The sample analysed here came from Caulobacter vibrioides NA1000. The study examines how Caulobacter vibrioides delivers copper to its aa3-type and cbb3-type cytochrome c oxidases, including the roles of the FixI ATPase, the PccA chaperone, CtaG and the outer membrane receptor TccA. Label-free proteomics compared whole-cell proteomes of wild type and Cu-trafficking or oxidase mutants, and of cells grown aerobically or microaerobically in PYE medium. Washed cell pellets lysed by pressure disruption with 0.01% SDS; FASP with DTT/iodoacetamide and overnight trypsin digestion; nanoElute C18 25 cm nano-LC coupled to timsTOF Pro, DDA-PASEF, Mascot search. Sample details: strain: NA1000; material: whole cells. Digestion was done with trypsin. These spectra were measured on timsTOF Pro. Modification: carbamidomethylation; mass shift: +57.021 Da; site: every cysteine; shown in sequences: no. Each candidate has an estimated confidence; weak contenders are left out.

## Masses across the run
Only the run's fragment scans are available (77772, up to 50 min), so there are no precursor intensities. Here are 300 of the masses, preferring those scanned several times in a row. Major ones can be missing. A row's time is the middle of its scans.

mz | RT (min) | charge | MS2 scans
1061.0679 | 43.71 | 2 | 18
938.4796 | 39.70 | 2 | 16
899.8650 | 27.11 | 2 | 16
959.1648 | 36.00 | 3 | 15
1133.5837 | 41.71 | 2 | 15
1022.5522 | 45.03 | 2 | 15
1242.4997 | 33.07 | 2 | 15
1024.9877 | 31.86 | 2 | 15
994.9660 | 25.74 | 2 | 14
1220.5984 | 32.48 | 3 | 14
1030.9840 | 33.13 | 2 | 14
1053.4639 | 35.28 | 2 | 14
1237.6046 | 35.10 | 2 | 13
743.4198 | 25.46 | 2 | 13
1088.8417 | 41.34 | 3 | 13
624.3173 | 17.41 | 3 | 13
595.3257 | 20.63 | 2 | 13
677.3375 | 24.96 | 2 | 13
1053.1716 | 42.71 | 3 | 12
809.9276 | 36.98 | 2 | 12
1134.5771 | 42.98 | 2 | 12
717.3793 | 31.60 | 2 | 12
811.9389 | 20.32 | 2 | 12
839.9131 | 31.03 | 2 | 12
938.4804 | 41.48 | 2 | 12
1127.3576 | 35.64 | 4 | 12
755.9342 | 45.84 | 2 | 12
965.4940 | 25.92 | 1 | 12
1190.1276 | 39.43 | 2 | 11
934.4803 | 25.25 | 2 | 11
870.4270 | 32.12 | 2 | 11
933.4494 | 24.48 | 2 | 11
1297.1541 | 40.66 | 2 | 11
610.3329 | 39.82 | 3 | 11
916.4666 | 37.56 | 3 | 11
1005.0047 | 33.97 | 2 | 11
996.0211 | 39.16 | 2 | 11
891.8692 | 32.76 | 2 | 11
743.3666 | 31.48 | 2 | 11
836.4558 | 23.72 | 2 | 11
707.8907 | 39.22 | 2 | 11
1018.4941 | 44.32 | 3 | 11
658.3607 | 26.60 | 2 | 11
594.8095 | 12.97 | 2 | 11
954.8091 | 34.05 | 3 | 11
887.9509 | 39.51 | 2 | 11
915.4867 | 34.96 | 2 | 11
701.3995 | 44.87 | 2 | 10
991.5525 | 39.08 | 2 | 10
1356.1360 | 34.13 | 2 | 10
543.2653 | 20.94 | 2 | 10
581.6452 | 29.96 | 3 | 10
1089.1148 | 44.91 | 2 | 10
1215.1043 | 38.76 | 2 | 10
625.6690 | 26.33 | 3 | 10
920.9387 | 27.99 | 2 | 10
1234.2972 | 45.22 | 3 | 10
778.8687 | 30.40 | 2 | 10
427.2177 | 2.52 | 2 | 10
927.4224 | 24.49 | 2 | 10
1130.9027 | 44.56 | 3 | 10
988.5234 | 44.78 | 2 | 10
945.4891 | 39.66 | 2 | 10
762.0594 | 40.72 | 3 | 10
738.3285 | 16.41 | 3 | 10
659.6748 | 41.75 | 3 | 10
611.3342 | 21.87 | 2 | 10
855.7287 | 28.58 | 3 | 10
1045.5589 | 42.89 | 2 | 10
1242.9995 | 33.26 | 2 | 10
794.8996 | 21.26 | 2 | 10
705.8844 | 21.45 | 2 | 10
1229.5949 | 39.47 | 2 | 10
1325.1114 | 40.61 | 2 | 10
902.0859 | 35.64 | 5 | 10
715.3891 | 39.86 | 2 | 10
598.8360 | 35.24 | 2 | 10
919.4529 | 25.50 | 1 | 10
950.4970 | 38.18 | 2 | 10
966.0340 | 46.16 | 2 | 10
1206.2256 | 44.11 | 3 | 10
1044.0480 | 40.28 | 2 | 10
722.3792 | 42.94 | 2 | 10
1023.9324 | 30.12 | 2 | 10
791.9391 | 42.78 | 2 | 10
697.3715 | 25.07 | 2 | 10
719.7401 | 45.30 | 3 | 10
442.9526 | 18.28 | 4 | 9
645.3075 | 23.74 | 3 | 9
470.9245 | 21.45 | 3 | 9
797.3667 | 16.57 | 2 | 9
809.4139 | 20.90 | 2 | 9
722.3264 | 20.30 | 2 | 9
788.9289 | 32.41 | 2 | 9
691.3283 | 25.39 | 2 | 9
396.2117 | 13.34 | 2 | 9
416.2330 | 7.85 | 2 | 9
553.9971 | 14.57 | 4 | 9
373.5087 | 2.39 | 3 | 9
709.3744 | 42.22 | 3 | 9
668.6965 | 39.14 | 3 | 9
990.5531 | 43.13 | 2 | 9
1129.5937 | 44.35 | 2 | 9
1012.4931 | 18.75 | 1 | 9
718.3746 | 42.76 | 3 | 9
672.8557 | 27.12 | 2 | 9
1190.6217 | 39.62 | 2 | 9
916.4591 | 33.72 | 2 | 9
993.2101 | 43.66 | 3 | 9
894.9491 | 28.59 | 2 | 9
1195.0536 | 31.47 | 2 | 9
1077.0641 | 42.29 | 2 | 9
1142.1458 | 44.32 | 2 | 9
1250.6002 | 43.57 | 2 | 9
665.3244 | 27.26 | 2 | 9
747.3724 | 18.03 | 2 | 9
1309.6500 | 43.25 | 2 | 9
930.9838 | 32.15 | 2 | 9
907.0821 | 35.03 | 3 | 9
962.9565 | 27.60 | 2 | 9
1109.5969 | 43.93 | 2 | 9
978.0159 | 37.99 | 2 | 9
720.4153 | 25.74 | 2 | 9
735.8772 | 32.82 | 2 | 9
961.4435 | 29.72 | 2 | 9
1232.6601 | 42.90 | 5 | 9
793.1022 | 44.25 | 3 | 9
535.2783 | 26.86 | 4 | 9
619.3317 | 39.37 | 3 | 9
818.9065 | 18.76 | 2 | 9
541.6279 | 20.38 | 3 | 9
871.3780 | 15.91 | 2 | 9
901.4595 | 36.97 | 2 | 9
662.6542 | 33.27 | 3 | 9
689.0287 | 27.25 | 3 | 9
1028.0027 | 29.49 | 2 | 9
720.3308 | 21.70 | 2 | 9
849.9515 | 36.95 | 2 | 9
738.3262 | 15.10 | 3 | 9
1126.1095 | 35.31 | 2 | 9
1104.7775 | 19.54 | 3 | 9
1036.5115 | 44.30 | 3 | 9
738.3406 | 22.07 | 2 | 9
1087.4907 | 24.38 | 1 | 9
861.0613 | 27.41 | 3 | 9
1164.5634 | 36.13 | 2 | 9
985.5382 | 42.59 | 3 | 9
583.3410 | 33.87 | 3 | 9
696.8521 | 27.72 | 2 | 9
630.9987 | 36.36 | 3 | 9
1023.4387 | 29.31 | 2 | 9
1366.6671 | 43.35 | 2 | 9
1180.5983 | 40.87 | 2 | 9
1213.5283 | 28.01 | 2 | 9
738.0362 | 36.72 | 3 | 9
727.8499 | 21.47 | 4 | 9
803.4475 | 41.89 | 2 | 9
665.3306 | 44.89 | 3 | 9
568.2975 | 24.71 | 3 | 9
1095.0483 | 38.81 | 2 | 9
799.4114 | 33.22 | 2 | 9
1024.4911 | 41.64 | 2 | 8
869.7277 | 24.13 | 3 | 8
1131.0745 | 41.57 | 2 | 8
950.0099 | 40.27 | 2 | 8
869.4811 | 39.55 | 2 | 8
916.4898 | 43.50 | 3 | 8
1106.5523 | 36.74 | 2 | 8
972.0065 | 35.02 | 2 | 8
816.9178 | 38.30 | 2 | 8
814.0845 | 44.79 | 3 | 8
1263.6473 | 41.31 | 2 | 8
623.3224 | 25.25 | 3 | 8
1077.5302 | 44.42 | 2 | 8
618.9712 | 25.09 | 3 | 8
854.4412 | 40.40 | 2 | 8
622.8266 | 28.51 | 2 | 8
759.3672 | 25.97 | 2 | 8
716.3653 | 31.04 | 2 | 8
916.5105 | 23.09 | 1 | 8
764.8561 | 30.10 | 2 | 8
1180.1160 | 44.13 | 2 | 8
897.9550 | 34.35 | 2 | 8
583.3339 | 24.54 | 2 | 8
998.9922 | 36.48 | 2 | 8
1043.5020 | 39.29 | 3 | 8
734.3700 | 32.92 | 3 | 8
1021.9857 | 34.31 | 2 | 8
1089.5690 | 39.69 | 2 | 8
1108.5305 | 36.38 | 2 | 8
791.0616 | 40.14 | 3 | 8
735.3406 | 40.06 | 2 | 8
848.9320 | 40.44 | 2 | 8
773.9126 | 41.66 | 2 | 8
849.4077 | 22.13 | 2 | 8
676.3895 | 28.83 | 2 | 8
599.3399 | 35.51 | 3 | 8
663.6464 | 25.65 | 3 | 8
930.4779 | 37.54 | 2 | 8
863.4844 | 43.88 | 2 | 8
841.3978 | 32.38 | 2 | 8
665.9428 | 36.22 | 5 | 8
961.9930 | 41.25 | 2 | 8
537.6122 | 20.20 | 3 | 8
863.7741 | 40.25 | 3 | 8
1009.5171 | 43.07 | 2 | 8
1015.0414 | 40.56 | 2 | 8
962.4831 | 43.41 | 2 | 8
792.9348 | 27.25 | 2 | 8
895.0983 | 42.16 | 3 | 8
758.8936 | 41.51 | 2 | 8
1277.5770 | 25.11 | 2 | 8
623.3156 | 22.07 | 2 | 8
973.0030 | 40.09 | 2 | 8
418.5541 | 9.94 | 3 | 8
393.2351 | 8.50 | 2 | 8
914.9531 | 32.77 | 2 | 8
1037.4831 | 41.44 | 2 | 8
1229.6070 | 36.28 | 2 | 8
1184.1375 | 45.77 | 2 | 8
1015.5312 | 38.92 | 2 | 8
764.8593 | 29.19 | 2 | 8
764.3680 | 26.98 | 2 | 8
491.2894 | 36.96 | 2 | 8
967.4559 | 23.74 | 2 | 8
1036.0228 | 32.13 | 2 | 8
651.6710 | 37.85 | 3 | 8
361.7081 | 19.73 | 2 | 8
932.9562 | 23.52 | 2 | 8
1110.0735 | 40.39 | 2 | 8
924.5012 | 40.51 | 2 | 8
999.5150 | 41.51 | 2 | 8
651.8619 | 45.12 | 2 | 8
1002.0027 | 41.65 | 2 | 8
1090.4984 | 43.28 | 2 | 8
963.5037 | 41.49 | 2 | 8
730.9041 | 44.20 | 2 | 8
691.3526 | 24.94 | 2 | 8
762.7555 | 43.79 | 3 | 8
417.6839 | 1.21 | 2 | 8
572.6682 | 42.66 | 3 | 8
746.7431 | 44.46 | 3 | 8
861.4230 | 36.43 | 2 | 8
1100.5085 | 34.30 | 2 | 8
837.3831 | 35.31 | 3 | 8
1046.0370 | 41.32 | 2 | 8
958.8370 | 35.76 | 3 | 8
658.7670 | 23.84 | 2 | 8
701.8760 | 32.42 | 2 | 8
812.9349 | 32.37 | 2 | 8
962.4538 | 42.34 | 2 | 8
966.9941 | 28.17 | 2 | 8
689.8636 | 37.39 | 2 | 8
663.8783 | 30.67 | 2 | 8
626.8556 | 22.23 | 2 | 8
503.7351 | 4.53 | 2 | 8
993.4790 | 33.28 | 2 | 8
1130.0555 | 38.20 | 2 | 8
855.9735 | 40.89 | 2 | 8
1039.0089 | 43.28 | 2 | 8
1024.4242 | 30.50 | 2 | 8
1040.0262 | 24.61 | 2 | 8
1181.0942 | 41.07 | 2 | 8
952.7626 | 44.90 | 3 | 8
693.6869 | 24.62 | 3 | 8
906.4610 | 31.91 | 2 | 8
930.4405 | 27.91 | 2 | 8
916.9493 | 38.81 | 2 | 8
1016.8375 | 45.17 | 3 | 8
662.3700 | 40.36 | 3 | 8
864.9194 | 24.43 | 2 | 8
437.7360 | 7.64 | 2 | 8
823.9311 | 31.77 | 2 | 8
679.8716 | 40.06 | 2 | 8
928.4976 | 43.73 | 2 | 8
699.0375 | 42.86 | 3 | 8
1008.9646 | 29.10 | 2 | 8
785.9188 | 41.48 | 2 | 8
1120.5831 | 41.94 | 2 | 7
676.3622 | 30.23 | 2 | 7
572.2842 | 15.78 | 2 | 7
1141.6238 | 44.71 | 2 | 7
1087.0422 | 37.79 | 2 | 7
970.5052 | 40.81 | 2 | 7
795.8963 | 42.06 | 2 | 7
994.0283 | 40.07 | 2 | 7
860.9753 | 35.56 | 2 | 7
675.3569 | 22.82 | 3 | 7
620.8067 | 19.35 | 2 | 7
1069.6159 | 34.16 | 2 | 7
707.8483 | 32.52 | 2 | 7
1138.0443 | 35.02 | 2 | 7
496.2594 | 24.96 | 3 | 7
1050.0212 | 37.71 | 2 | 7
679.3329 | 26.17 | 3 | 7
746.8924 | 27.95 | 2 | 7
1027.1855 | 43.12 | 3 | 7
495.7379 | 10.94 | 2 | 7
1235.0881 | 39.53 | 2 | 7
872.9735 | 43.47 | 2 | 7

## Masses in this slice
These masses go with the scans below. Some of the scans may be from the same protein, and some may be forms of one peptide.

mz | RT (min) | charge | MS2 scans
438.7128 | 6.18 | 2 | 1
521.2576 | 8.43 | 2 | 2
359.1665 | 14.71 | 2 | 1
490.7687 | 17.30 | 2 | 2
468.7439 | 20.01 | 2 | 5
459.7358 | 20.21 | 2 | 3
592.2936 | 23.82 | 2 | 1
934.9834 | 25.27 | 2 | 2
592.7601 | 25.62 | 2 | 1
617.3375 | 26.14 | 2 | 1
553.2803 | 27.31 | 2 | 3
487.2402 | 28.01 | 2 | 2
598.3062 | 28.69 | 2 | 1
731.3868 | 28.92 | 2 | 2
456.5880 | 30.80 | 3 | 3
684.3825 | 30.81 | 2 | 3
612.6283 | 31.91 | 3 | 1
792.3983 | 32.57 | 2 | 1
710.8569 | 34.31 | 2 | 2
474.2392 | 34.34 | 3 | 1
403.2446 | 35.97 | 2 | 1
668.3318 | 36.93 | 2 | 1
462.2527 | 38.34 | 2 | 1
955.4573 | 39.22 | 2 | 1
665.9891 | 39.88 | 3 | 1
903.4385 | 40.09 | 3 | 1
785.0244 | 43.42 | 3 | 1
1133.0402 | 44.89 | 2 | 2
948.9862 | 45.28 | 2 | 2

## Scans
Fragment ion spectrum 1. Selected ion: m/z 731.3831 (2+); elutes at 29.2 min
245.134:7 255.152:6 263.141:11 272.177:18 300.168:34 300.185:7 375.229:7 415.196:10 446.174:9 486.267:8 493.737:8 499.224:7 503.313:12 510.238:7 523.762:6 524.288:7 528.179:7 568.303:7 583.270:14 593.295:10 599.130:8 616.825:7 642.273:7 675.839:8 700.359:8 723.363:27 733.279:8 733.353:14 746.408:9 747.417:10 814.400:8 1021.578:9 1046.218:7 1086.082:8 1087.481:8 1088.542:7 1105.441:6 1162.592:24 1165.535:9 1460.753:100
Fragment ions: y3 at 375.229; y4 at 503.313; y6 at 746.408; y9²⁺ at 524.288; y10 at 1162.592; b2 at 300.168; b3 at 415.196; a2 at 272.177
Top candidate: LWDTVTNEKLDK, probability 90%
From: Phosphoribosylaminoimidazole-succinocarboxamide synthase 1 (purC1, Q9A5F9)

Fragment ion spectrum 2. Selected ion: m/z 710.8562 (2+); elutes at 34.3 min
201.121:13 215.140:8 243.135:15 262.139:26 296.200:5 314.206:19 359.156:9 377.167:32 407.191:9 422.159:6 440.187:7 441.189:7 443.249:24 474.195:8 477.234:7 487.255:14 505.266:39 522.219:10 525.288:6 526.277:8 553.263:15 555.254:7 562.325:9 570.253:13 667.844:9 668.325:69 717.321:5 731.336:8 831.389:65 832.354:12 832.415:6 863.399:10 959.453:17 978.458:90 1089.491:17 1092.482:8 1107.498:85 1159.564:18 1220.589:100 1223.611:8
Fragment ions: y2 at 262.139; y3 at 377.167; y4 at 505.266; y5 at 668.325; y6 at 831.389; y7 at 978.458; y8 at 1107.498; y9 at 1220.589; b2 at 201.121; b3 at 314.206; b4 at 443.249; b9 at 1159.564; y3-H2O at 359.156; y4-H2O at 487.255; y6-H2O²⁺ at 407.191; y8-H2O at 1089.491; b3-H2O at 296.200; internal-IE-CO at 215.140; internal-IE at 243.135; internal-YKDD at 522.219; internal-IEFY at 553.263; internal-YYKD at 570.253
Top candidate: SIIEFYYKDDK, probability 99%
From: Phosphoribosylaminoimidazole-succinocarboxamide synthase 1 (purC1, Q9A5F9)

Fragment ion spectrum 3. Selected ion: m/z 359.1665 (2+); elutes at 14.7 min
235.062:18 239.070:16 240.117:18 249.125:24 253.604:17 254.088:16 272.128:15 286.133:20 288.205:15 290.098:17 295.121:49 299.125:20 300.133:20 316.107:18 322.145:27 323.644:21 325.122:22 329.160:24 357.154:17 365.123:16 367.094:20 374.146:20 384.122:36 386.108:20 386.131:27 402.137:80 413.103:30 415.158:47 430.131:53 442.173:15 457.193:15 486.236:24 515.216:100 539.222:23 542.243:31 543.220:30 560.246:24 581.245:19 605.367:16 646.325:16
Fragment ions: no ion series assigned
Top candidate: none found

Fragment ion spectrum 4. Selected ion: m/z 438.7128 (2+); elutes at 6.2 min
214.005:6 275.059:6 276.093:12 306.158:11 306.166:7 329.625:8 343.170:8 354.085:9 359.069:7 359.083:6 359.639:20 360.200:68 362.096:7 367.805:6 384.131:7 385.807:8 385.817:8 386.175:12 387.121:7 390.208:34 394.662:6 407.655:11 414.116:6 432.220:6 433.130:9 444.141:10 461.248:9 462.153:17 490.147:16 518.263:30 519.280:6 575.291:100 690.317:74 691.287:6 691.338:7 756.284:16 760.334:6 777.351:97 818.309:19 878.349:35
Fragment ions: y4 at 390.208; y5 at 461.248; y7 at 575.291; y8 at 690.317; y9 at 777.351
Top candidate: VSDGGAASGR, probability 99%
From: Acylamino-acid-releasing enzyme (CCNA_02065, A0A0H3C9P9)

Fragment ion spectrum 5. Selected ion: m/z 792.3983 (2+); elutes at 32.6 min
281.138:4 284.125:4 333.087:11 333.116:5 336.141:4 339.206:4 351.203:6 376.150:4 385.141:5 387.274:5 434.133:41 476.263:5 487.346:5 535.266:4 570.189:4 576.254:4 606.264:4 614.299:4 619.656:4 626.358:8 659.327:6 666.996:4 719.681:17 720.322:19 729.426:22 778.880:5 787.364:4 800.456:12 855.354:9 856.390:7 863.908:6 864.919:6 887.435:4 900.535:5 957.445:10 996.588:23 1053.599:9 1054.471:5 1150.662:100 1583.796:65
Fragment ions: y3 at 387.274; y7 at 729.426; y8 at 800.456; y10 at 996.588; y11 at 1053.599; y12 at 1150.662; y13²⁺ at 626.358; b3 at 333.087; b4 at 434.133; b9 at 855.354; b6-H2O at 570.189; parent at 1583.796; internal-PGPV at 351.203
Top candidate: CGDTPGPVAGGEVLVR, probability 90%
From: Uncharacterized protein (CCNA_01024, A0A0H3C8F9)

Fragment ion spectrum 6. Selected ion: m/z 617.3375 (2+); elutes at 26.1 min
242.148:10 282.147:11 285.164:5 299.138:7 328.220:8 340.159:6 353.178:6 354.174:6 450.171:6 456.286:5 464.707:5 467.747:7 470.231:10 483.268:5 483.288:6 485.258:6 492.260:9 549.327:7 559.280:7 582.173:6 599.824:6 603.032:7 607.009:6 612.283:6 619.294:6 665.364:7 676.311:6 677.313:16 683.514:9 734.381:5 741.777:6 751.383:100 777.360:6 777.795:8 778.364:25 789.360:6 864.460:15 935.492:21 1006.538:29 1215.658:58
Fragment ions: y5 at 549.327; y7 at 751.383; y8 at 864.460; y9 at 935.492; y10 at 1006.538; b5 at 483.288; b3-NH3 at 282.147; b4-NH3 at 353.178; internal-VAA at 242.148
Top candidate: QVAAISDTSTLK, probability 90%
From: Basal-body rod modification protein FlgD (flgD, A0A0H3C6U8)

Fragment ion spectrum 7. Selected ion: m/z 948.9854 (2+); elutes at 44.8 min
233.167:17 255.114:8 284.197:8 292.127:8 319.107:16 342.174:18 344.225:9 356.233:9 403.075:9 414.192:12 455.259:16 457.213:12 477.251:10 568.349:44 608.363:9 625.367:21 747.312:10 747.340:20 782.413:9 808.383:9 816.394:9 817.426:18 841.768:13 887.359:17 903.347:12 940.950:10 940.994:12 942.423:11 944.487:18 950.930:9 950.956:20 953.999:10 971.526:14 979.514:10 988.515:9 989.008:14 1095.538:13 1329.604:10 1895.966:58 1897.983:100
Fragment ions: y6 at 747.340; y11 at 1329.604; b4 at 342.174; b5 at 455.259; b6 at 568.349; b7 at 625.367
Top candidate: QAAALLGPEWIGEEAWR, probability 90%
From: Endonuclease/exonuclease/phosphatase family protein (CCNA_00557, A0A0H3C408)

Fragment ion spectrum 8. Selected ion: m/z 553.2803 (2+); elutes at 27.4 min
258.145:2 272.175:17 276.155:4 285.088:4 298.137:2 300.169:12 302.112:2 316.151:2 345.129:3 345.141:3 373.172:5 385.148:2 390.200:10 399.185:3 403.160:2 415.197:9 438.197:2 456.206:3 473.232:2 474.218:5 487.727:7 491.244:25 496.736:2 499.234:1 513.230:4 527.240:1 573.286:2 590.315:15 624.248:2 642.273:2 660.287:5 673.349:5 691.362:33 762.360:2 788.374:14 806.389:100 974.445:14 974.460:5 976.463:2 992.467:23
Relative to scan 1, the neutral mass is about 356.21 Da lighter. The peaks in common include scan 1's b2 and b3. Moved by the same mass: that scan's y6 to 390.200 (y3 here), y10 to 806.389 (y7 here).
Fragment ions: y2 at 276.155; y3 at 390.200; y4 at 491.244; y5 at 590.315; y6 at 691.362; y7 at 806.389; y8 at 992.467; y8²⁺ at 496.736; b2 at 300.169; b3 at 415.197; y2-H2O at 258.145; y3-NH3 at 373.172; y4-H2O at 473.232; y4-NH3 at 474.218; y5-NH3 at 573.286; y6-H2O at 673.349; y7-H2O at 788.374; y8-H2O at 974.460; y8-H2O²⁺ at 487.727; a2 at 272.175; internal-WD at 302.112; internal-DTV at 316.151; internal-TNE at 345.141; internal-WDT-H2O at 385.148; internal-WDT at 403.160
Top candidate: LWDTVTNEK, probability 99%
From: Phosphoribosylaminoimidazole-succinocarboxamide synthase 1 (purC1, Q9A5F9)

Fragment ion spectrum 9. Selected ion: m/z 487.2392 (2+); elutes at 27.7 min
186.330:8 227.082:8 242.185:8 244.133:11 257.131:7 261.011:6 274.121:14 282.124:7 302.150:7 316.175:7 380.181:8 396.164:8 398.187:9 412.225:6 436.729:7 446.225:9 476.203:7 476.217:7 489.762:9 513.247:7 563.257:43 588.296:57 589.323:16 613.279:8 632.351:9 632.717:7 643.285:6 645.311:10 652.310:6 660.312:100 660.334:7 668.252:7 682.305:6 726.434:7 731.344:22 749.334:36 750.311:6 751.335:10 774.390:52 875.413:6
Fragment ions: y3 at 476.217; y4 at 563.257; y5 at 660.312; y6 at 731.344; y5-NH3 at 643.285
Top candidate: ELAPSWDR, probability 99%
From: Acylamino-acid-releasing enzyme (CCNA_02065, A0A0H3C9P9)

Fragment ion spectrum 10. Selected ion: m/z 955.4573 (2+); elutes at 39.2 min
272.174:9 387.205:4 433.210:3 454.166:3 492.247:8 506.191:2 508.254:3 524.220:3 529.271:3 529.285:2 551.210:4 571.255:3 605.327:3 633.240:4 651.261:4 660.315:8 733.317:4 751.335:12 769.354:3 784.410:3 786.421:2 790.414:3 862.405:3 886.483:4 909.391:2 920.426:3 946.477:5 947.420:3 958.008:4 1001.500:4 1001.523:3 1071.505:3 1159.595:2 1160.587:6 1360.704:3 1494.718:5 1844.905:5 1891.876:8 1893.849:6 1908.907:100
Fragment ions: y2 at 272.174; y3 at 387.205; y5 at 529.271; y6 at 660.315; y8 at 886.483; y9 at 1001.500; y11 at 1159.595; b5 at 551.210; b7 at 751.335; b9 at 909.391; y9-H2O²⁺ at 492.247; b7-H2O at 733.317
Top candidate: YSGNETVSADILMAADPR, probability 90%
From: Cell wall hydrolase family protein (CCNA_02965, A0A0H3CB37)

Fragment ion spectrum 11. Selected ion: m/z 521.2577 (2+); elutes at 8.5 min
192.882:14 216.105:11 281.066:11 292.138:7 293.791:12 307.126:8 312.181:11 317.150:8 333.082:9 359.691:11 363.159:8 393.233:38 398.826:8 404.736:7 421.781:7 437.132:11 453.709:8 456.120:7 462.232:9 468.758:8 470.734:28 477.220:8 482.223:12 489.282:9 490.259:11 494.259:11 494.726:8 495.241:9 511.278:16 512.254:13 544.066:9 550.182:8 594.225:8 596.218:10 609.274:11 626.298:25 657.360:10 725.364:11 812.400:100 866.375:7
Fragment ions: y2 at 312.181; y4 at 511.278; y5 at 626.298; y6 at 725.364; y7 at 812.400; y8²⁺ at 470.734; b3 at 317.150; y5-NH3 at 609.274; parent-H2O²⁺ at 512.254
Top candidate: TQSVDQAHR, probability 99%
From: Endonuclease/exonuclease/phosphatase family protein (CCNA_00557, A0A0H3C408)

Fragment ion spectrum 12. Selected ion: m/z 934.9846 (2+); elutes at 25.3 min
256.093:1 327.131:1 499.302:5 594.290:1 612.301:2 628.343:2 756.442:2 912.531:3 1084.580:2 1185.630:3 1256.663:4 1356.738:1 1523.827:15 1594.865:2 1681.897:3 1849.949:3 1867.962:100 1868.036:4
Fragment ions: no ion series assigned
Top candidate: not identified
A peptide near this m/z would explain some peaks: GESAPAVATGDGVKEPLNR, charge 2, m/z 934.48; its peaks: y4 at 499.302; b7 at 612.301; y5 at 628.343; y8 at 912.531; y10 at 1084.580; y11 at 1185.630; y12 at 1256.663; y15 at 1523.827; y16 at 1594.865; y17 at 1681.897

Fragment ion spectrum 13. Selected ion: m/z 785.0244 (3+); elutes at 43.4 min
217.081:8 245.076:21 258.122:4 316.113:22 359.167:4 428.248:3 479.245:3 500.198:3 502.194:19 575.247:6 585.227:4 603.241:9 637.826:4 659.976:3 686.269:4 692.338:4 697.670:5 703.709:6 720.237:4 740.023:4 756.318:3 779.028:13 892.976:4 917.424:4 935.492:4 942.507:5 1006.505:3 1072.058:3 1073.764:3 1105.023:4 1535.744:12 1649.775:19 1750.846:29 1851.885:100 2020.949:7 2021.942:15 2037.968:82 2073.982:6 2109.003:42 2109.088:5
Fragment ions: y13 at 1535.744; y15 at 1750.846; y16 at 1851.885; y17 at 2037.968; y18 at 2109.003; b2 at 245.076; b3 at 316.113; b4 at 502.194; b5 at 603.241; y17-NH3 at 2020.949; b5-H2O at 585.227; a2 at 217.081; a5 at 575.247; parent-H2O³⁺ at 779.028; internal-AW at 258.122; y17-NH3 iso1 at 2021.942
Top candidate: DEAWTTNFDIWSRPLDGSDK, probability 90%
From: Acylamino-acid-releasing enzyme (CCNA_02065, A0A0H3C9P9)

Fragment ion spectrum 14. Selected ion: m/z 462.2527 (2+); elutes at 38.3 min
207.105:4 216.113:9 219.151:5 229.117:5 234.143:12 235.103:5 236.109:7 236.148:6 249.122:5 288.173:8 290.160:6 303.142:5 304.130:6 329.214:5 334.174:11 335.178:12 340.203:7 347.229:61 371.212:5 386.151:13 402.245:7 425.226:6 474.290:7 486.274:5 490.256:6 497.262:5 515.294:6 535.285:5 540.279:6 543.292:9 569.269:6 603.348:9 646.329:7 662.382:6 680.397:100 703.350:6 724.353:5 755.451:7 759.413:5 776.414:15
Fragment ions: y2 at 234.143; y3 at 347.229; y6 at 680.397; y3-H2O at 329.214; y6-H2O at 662.382; y7-NH3²⁺ at 425.226; a2 at 216.113; a3 at 303.142; internal-SFV at 334.174
Top candidate: GWSFVLSK, probability 90%
From: Acylamino-acid-releasing enzyme (CCNA_02065, A0A0H3C9P9)

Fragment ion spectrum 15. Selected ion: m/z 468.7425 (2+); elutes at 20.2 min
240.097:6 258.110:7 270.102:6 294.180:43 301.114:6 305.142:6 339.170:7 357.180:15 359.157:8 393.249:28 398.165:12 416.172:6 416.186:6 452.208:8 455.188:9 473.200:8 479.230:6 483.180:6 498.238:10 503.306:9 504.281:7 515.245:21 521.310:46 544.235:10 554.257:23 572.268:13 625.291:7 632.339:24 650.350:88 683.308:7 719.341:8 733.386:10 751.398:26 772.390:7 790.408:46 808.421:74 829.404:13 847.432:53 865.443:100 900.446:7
Fragment ions: y2 at 294.180; y3 at 393.249; y4 at 521.310; y5 at 650.350; y6 at 751.398; y7 at 808.421; y8 at 865.443; b5 at 416.172; b6 at 544.235; y4-NH3 at 504.281; y5-H2O at 632.339; y6-H2O at 733.386; y7-H2O at 790.408; y8-H2O at 847.432; b5-H2O at 398.165; b7-H2O at 625.291; internal-EQ-H2O at 240.097; internal-EQ at 258.110; internal-TEQ at 359.157
Top candidate: AGGTEQVFK, probability 99%
From: Acylamino-acid-releasing enzyme (CCNA_02065, A0A0H3C9P9)

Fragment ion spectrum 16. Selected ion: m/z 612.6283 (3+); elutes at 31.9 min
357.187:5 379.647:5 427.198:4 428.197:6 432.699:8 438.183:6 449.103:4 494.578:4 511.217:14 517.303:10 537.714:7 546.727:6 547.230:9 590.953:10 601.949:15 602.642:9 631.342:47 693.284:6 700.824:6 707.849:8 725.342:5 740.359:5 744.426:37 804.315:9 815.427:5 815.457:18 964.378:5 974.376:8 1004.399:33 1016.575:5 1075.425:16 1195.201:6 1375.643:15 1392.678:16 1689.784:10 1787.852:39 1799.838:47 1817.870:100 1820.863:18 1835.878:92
Fragment ions: no ion series assigned
Top candidate: no peptide assigned

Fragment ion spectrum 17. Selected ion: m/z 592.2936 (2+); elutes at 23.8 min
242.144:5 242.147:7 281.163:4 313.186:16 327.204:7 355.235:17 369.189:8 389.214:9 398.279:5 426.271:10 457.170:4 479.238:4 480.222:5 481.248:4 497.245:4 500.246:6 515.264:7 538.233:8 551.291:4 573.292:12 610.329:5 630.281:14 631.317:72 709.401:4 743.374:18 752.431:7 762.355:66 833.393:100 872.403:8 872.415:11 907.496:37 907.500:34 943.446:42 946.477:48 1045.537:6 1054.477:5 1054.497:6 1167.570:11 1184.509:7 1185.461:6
Fragment ions: y4 at 369.189; y5 at 497.245; y6 at 610.329; y7 at 709.401; y9 at 907.500; b8 at 872.415; y5-NH3 at 480.222; b4-H2O at 457.170
Top candidate: EM(+15.99)PTVIQGGVH, probability 90%
From: Phosphoribosylaminoimidazole-succinocarboxamide synthase 1 (purC1, Q9A5F9)

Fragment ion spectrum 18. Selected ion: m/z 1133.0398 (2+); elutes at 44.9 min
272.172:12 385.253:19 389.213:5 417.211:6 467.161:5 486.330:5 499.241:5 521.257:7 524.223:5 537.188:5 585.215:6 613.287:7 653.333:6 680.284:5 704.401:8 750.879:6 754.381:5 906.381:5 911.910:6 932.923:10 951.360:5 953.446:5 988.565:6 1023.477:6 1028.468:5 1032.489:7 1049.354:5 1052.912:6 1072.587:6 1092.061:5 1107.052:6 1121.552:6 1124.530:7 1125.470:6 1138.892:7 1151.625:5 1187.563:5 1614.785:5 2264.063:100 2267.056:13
Fragment ions: no ion series assigned
Top candidate: not identified

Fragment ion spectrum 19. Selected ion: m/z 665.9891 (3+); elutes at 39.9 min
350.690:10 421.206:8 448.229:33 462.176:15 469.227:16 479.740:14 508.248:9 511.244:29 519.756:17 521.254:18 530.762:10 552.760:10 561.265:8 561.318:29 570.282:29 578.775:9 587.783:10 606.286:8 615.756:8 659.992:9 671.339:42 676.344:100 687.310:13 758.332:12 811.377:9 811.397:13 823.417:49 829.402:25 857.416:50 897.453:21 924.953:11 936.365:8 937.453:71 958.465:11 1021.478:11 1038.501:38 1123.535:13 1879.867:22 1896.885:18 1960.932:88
Fragment ions: y3 at 448.229; y4 at 561.318; y5 at 676.344; y6 at 823.417; y7 at 937.453; y7²⁺ at 469.227; y8 at 1038.501; y8²⁺ at 519.756; y9²⁺ at 570.282; y16 at 1896.885; b7 at 671.339; b8 at 857.416; b9 at 958.465; b9²⁺ at 479.740; y8-NH3 at 1021.478; y8-NH3²⁺ at 511.244; y9-H2O²⁺ at 561.265; y16-NH3 at 1879.867; b10-H2O²⁺ at 521.254; b11-NH3²⁺ at 578.775; parent-H2O³⁺ at 659.992
Top candidate: VAGKDEAWTTNFDIWSR, probability 99%
From: Acylamino-acid-releasing enzyme (CCNA_02065, A0A0H3C9P9)

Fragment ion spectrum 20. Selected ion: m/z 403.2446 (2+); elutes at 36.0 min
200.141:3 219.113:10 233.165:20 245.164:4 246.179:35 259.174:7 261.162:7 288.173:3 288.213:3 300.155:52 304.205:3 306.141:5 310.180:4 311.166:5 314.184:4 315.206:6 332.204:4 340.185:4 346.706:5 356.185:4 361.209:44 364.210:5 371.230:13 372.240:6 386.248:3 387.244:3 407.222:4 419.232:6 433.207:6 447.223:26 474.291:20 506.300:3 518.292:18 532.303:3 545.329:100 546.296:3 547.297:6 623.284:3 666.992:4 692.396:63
Fragment ions: y2 at 246.179; y3 at 361.209; y4 at 474.291; y5 at 545.329; y6 at 692.396; y6²⁺ at 346.706; b2 at 261.162; b3-H2O at 314.184; a2 at 233.165; a3 at 304.205; internal-FA at 219.113; internal-AID at 300.155; internal-FAID at 447.223
Top candidate: LFAIDVK, probability 99%
From: Acylamino-acid-releasing enzyme (CCNA_02065, A0A0H3C9P9)

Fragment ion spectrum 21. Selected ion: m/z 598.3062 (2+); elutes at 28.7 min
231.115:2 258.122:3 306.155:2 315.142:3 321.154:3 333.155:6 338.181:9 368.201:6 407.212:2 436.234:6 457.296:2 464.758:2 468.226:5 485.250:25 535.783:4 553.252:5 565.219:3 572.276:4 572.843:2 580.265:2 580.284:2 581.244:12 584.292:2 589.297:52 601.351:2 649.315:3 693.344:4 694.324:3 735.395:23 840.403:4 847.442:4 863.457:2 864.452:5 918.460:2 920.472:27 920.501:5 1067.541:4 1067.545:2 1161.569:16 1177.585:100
Fragment ions: y2 at 338.181; y3 at 485.250; y5 at 735.395; y5²⁺ at 368.201; y6 at 863.457; y7 at 920.472; y8 at 1067.541; b3 at 333.155; y2-NH3 at 321.154; y3-NH3 at 468.226; b2-H2O at 258.122; b3-H2O at 315.142; b5-H2O at 580.265; b5-NH3 at 581.244; b6-H2O at 693.344; b6-NH3 at 694.324; parent-H2O²⁺ at 589.297
Top candidate: QFGQHIFYR, probability 99%
From: Cell wall hydrolase family protein (CCNA_02965, A0A0H3CB37)

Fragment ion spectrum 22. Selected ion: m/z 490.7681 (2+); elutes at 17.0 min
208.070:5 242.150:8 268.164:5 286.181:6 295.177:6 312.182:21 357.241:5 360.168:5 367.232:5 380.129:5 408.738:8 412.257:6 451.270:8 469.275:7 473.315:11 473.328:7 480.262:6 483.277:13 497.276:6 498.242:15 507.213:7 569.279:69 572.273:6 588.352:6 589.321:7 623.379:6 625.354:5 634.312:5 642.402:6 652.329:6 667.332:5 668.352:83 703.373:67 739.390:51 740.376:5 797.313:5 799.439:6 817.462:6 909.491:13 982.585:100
Fragment ions: y4 at 473.315; y5 at 588.352; y6 at 703.373; y7²⁺ at 408.738; b4 at 507.213; y7-NH3 at 799.439
Top candidate: YIDDVAKR with an M+1 precursor, probability 75%
From: Phosphomannomutase/phosphoglucomutase (CCNA_02347, A0A0H3CAF5), if the peptide is right

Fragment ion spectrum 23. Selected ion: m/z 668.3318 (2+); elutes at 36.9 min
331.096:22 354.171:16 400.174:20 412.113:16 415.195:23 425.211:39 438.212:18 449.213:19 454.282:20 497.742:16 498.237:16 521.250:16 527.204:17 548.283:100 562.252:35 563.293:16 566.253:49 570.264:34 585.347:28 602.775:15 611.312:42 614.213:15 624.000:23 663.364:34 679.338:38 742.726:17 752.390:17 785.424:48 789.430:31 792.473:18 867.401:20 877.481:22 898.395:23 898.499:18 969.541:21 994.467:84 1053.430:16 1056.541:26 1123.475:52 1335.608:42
Fragment ions: y4 at 548.283; y7²⁺ at 449.213; y8 at 994.467; y8²⁺ at 497.742; y9²⁺ at 562.252; y10-H2O²⁺ at 602.775
Top candidate: LVEPAYDPFER, probability 90%
From: Uncharacterized protein (CCNA_01024, A0A0H3C8F9)

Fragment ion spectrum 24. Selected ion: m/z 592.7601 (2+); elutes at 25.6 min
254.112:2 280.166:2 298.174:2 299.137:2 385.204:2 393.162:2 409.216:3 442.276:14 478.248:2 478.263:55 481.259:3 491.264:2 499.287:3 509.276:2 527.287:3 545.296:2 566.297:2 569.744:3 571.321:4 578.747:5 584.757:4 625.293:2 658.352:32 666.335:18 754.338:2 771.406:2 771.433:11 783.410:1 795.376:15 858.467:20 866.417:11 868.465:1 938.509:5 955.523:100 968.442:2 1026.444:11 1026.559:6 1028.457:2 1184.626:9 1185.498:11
Fragment ions: y3 at 409.216; y5 at 666.335; y6 at 795.376; y7 at 866.417; y8 at 1026.444
Top candidate: ASCAEWAYAR, probability 99%
From: Uncharacterized protein (CCNA_01024, A0A0H3C8F9)
Looks chimeric with: TGAPSLSEPVAR, charge 2, m/z 592.82; its peaks: y4 at 442.276; y5 at 571.321; y6 at 658.352; y7 at 771.433; y8 at 858.467; y9 at 955.523; y10 at 1026.559

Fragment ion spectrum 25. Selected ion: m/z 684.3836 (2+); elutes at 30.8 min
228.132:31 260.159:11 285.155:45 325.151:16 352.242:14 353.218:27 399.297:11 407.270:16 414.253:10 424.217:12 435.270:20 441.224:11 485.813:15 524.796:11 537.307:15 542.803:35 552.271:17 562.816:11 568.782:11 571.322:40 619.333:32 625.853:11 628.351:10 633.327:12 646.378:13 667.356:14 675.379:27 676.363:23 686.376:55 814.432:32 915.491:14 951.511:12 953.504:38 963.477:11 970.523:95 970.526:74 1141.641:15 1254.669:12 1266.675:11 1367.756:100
Fragment ions: y3 at 435.270; y5 at 686.376; y6 at 814.432; y8 at 970.523; y11 at 1254.669; b2 at 228.132; b3 at 285.155; y8-NH3 at 953.504; y11-NH3²⁺ at 619.333; b6-NH3 at 537.307; b9-H2O at 915.491; parent-H2O²⁺ at 675.379; parent at 1367.756
Top candidate: LNGIGVQNHFIR, probability 99%
From: Phosphoribosylaminoimidazole-succinocarboxamide synthase 1 (purC1, Q9A5F9)

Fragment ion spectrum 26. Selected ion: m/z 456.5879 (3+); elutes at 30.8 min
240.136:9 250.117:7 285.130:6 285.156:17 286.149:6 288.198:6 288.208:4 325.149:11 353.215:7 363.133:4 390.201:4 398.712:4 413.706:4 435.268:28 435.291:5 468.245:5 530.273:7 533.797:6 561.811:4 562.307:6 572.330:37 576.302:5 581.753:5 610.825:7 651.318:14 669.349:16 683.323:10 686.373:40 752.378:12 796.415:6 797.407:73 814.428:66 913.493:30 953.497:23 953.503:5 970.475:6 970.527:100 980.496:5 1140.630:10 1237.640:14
Same neutral mass as scan 25, at another charge and at about the same time. Shared peaks include that scan's b3, y3, y5, y6 and y8.
Fragment ions: y2 at 288.208; y3 at 435.268; y4 at 572.330; y5 at 686.373; y6 at 814.428; y7 at 913.493; y8 at 970.527; y10 at 1140.630; b3 at 285.156; b8 at 796.415; y5-NH3 at 669.349; y6-NH3 at 797.407; y8-NH3 at 953.497; y9-NH3²⁺ at 533.797; y10-NH3²⁺ at 562.307; y11-NH3 at 1237.640
Top candidate: LNGIGVQNHFIR, probability 99%
From: Phosphoribosylaminoimidazole-succinocarboxamide synthase 1 (purC1, Q9A5F9)

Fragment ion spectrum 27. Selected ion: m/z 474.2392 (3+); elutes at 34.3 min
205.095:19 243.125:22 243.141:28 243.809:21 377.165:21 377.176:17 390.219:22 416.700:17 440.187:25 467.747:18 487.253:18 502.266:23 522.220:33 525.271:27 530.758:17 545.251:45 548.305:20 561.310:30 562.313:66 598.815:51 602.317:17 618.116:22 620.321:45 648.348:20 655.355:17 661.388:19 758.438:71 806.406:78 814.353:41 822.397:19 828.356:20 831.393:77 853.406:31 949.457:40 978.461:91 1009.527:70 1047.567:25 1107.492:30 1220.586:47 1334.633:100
The same neutral mass as scan 2, in a different charge state and at about the same time. Shared peaks include that scan's y3, y6, y7, y8 and y9.
Fragment ions: y3 at 377.165; y6 at 831.393; y7 at 978.461; y8 at 1107.492; y9 at 1220.586; y4-H2O at 487.253; y6-NH3 at 814.353; y8-H2O²⁺ at 545.251; internal-YKDD at 522.220
Top candidate: SIIEFYYKDDK, probability 99%
From: Phosphoribosylaminoimidazole-succinocarboxamide synthase 1 (purC1, Q9A5F9)

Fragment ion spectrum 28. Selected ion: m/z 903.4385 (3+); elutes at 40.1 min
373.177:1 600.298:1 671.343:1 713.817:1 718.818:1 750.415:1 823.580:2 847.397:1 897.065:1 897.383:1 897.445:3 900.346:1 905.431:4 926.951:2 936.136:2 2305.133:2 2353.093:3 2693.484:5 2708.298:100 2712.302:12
Fragment ions: y20 at 2353.093; b6 at 600.298; b7 at 671.343; parent-H2O³⁺ at 897.445; parent at 2708.298
Top candidate: VAGKDEAWTTNFDIWSRPLDGSDK, probability 60%
From: Acylamino-acid-releasing enzyme (CCNA_02065, A0A0H3C9P9), if the peptide is right

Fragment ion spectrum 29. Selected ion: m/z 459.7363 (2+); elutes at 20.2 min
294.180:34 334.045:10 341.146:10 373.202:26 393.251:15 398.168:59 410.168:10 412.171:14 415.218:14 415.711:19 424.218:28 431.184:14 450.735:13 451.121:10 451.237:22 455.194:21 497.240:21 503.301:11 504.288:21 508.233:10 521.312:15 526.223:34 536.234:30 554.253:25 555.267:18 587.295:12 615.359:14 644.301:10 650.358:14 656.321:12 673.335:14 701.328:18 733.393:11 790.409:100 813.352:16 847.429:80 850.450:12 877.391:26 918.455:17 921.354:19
Against scan 15, the neutral mass is about 18.01 Da lighter. Recurring here: scan 15's y2, y3, y4 and y5. Moved by the same mass: scan 15's b5 to 398.168, b6 to 526.223, y6 to 733.393, y7 to 790.409, y8 to 847.429.
Fragment ions: y2 at 294.180; y3 at 393.251; y4 at 521.312; y5 at 650.358; y6 at 733.393; y7 at 790.409; y8 at 847.429; y8²⁺ at 424.218; b5 at 398.168; b6 at 526.223; y4-H2O at 503.301; y4-NH3 at 504.288; y8-H2O²⁺ at 415.218; y8-NH3²⁺ at 415.711; parent-H2O²⁺ at 450.735; internal-T(-18.01)EQ at 341.146
Top candidate: AGGT(-18.01)EQVFK, probability 85%
From: Acylamino-acid-releasing enzyme (CCNA_02065, A0A0H3C9P9)

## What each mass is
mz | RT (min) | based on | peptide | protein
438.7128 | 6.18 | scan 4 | VSDGGAASGR | Acylamino-acid-releasing enzyme (A0A0H3C9P9)
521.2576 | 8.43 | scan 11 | TQSVDQAHR | Endonuclease/exonuclease/phosphatase family protein (A0A0H3C408)
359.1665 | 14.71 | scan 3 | unknown | -
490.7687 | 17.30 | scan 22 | YIDDVAKR with an M+1 precursor (uncertain) | Phosphomannomutase/phosphoglucomutase (A0A0H3CAF5), if the peptide is right
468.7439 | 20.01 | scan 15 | AGGTEQVFK | Acylamino-acid-releasing enzyme (A0A0H3C9P9)
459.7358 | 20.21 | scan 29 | AGGT(-18.01)EQVFK | Acylamino-acid-releasing enzyme (A0A0H3C9P9)
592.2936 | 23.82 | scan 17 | EM(+15.99)PTVIQGGVH | purC1
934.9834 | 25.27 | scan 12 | unknown | -
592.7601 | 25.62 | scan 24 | ASCAEWAYAR | Uncharacterized protein (A0A0H3C8F9)
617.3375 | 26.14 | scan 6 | QVAAISDTSTLK | flgD
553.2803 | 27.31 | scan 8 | LWDTVTNEK | purC1
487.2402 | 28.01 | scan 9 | ELAPSWDR | Acylamino-acid-releasing enzyme (A0A0H3C9P9)
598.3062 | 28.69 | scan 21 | QFGQHIFYR | Cell wall hydrolase family protein (A0A0H3CB37)
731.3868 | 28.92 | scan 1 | LWDTVTNEKLDK | purC1
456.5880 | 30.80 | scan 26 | LNGIGVQNHFIR | purC1
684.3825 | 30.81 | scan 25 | LNGIGVQNHFIR | purC1
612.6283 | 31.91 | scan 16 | unknown | -
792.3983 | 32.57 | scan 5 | CGDTPGPVAGGEVLVR | Uncharacterized protein (A0A0H3C8F9)
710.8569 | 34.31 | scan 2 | SIIEFYYKDDK | purC1
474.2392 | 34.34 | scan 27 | SIIEFYYKDDK | purC1
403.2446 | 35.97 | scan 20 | LFAIDVK | Acylamino-acid-releasing enzyme (A0A0H3C9P9)
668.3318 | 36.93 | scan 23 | LVEPAYDPFER | Uncharacterized protein (A0A0H3C8F9)
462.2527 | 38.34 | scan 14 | GWSFVLSK | Acylamino-acid-releasing enzyme (A0A0H3C9P9)
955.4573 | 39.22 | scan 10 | YSGNETVSADILMAADPR | Cell wall hydrolase family protein (A0A0H3CB37)
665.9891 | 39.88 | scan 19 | VAGKDEAWTTNFDIWSR | Acylamino-acid-releasing enzyme (A0A0H3C9P9)
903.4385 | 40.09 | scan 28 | VAGKDEAWTTNFDIWSRPLDGSDK (uncertain) | Acylamino-acid-releasing enzyme (A0A0H3C9P9), if the peptide is right
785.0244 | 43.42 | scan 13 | DEAWTTNFDIWSRPLDGSDK | Acylamino-acid-releasing enzyme (A0A0H3C9P9)
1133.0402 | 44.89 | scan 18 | unknown | -
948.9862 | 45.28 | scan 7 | QAAALLGPEWIGEEAWR | Endonuclease/exonuclease/phosphatase family protein (A0A0H3C408)

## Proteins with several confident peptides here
- Scans 1, 2, 8, 17, 25, 26 and 27: 5 peptides of Phosphoribosylaminoimidazole-succinocarboxamide synthase 1 (purC1, Q9A5F9). These scans cover residues 62-73, 117-127, 205-216 and 242-252 of its 252 residues.
- Scans 4, 9, 13, 14, 15, 19, 20 and 29: 7 peptides of Acylamino-acid-releasing enzyme (CCNA_02065, A0A0H3C9P9). These scans cover residues 94-103, 118-126, 259-282, 335-342, 368-374 and 535-542 of its 700 residues. Scan 28 may belong here too.
- Scans 5, 23 and 24: 3 peptides of Uncharacterized protein (CCNA_01024, A0A0H3C8F9). These scans cover residues 14-29, 35-45 and 80-89 of its 164 residues.
- Scans 7 and 11: 2 peptides of Endonuclease/exonuclease/phosphatase family protein (CCNA_00557, A0A0H3C408). These scans cover residues 50-58 and 141-157 of its 259 residues.
- Scans 10 and 21: 2 peptides of Cell wall hydrolase family protein (CCNA_02965, A0A0H3CB37). These scans cover residues 256-264 and 279-296 of its 413 residues.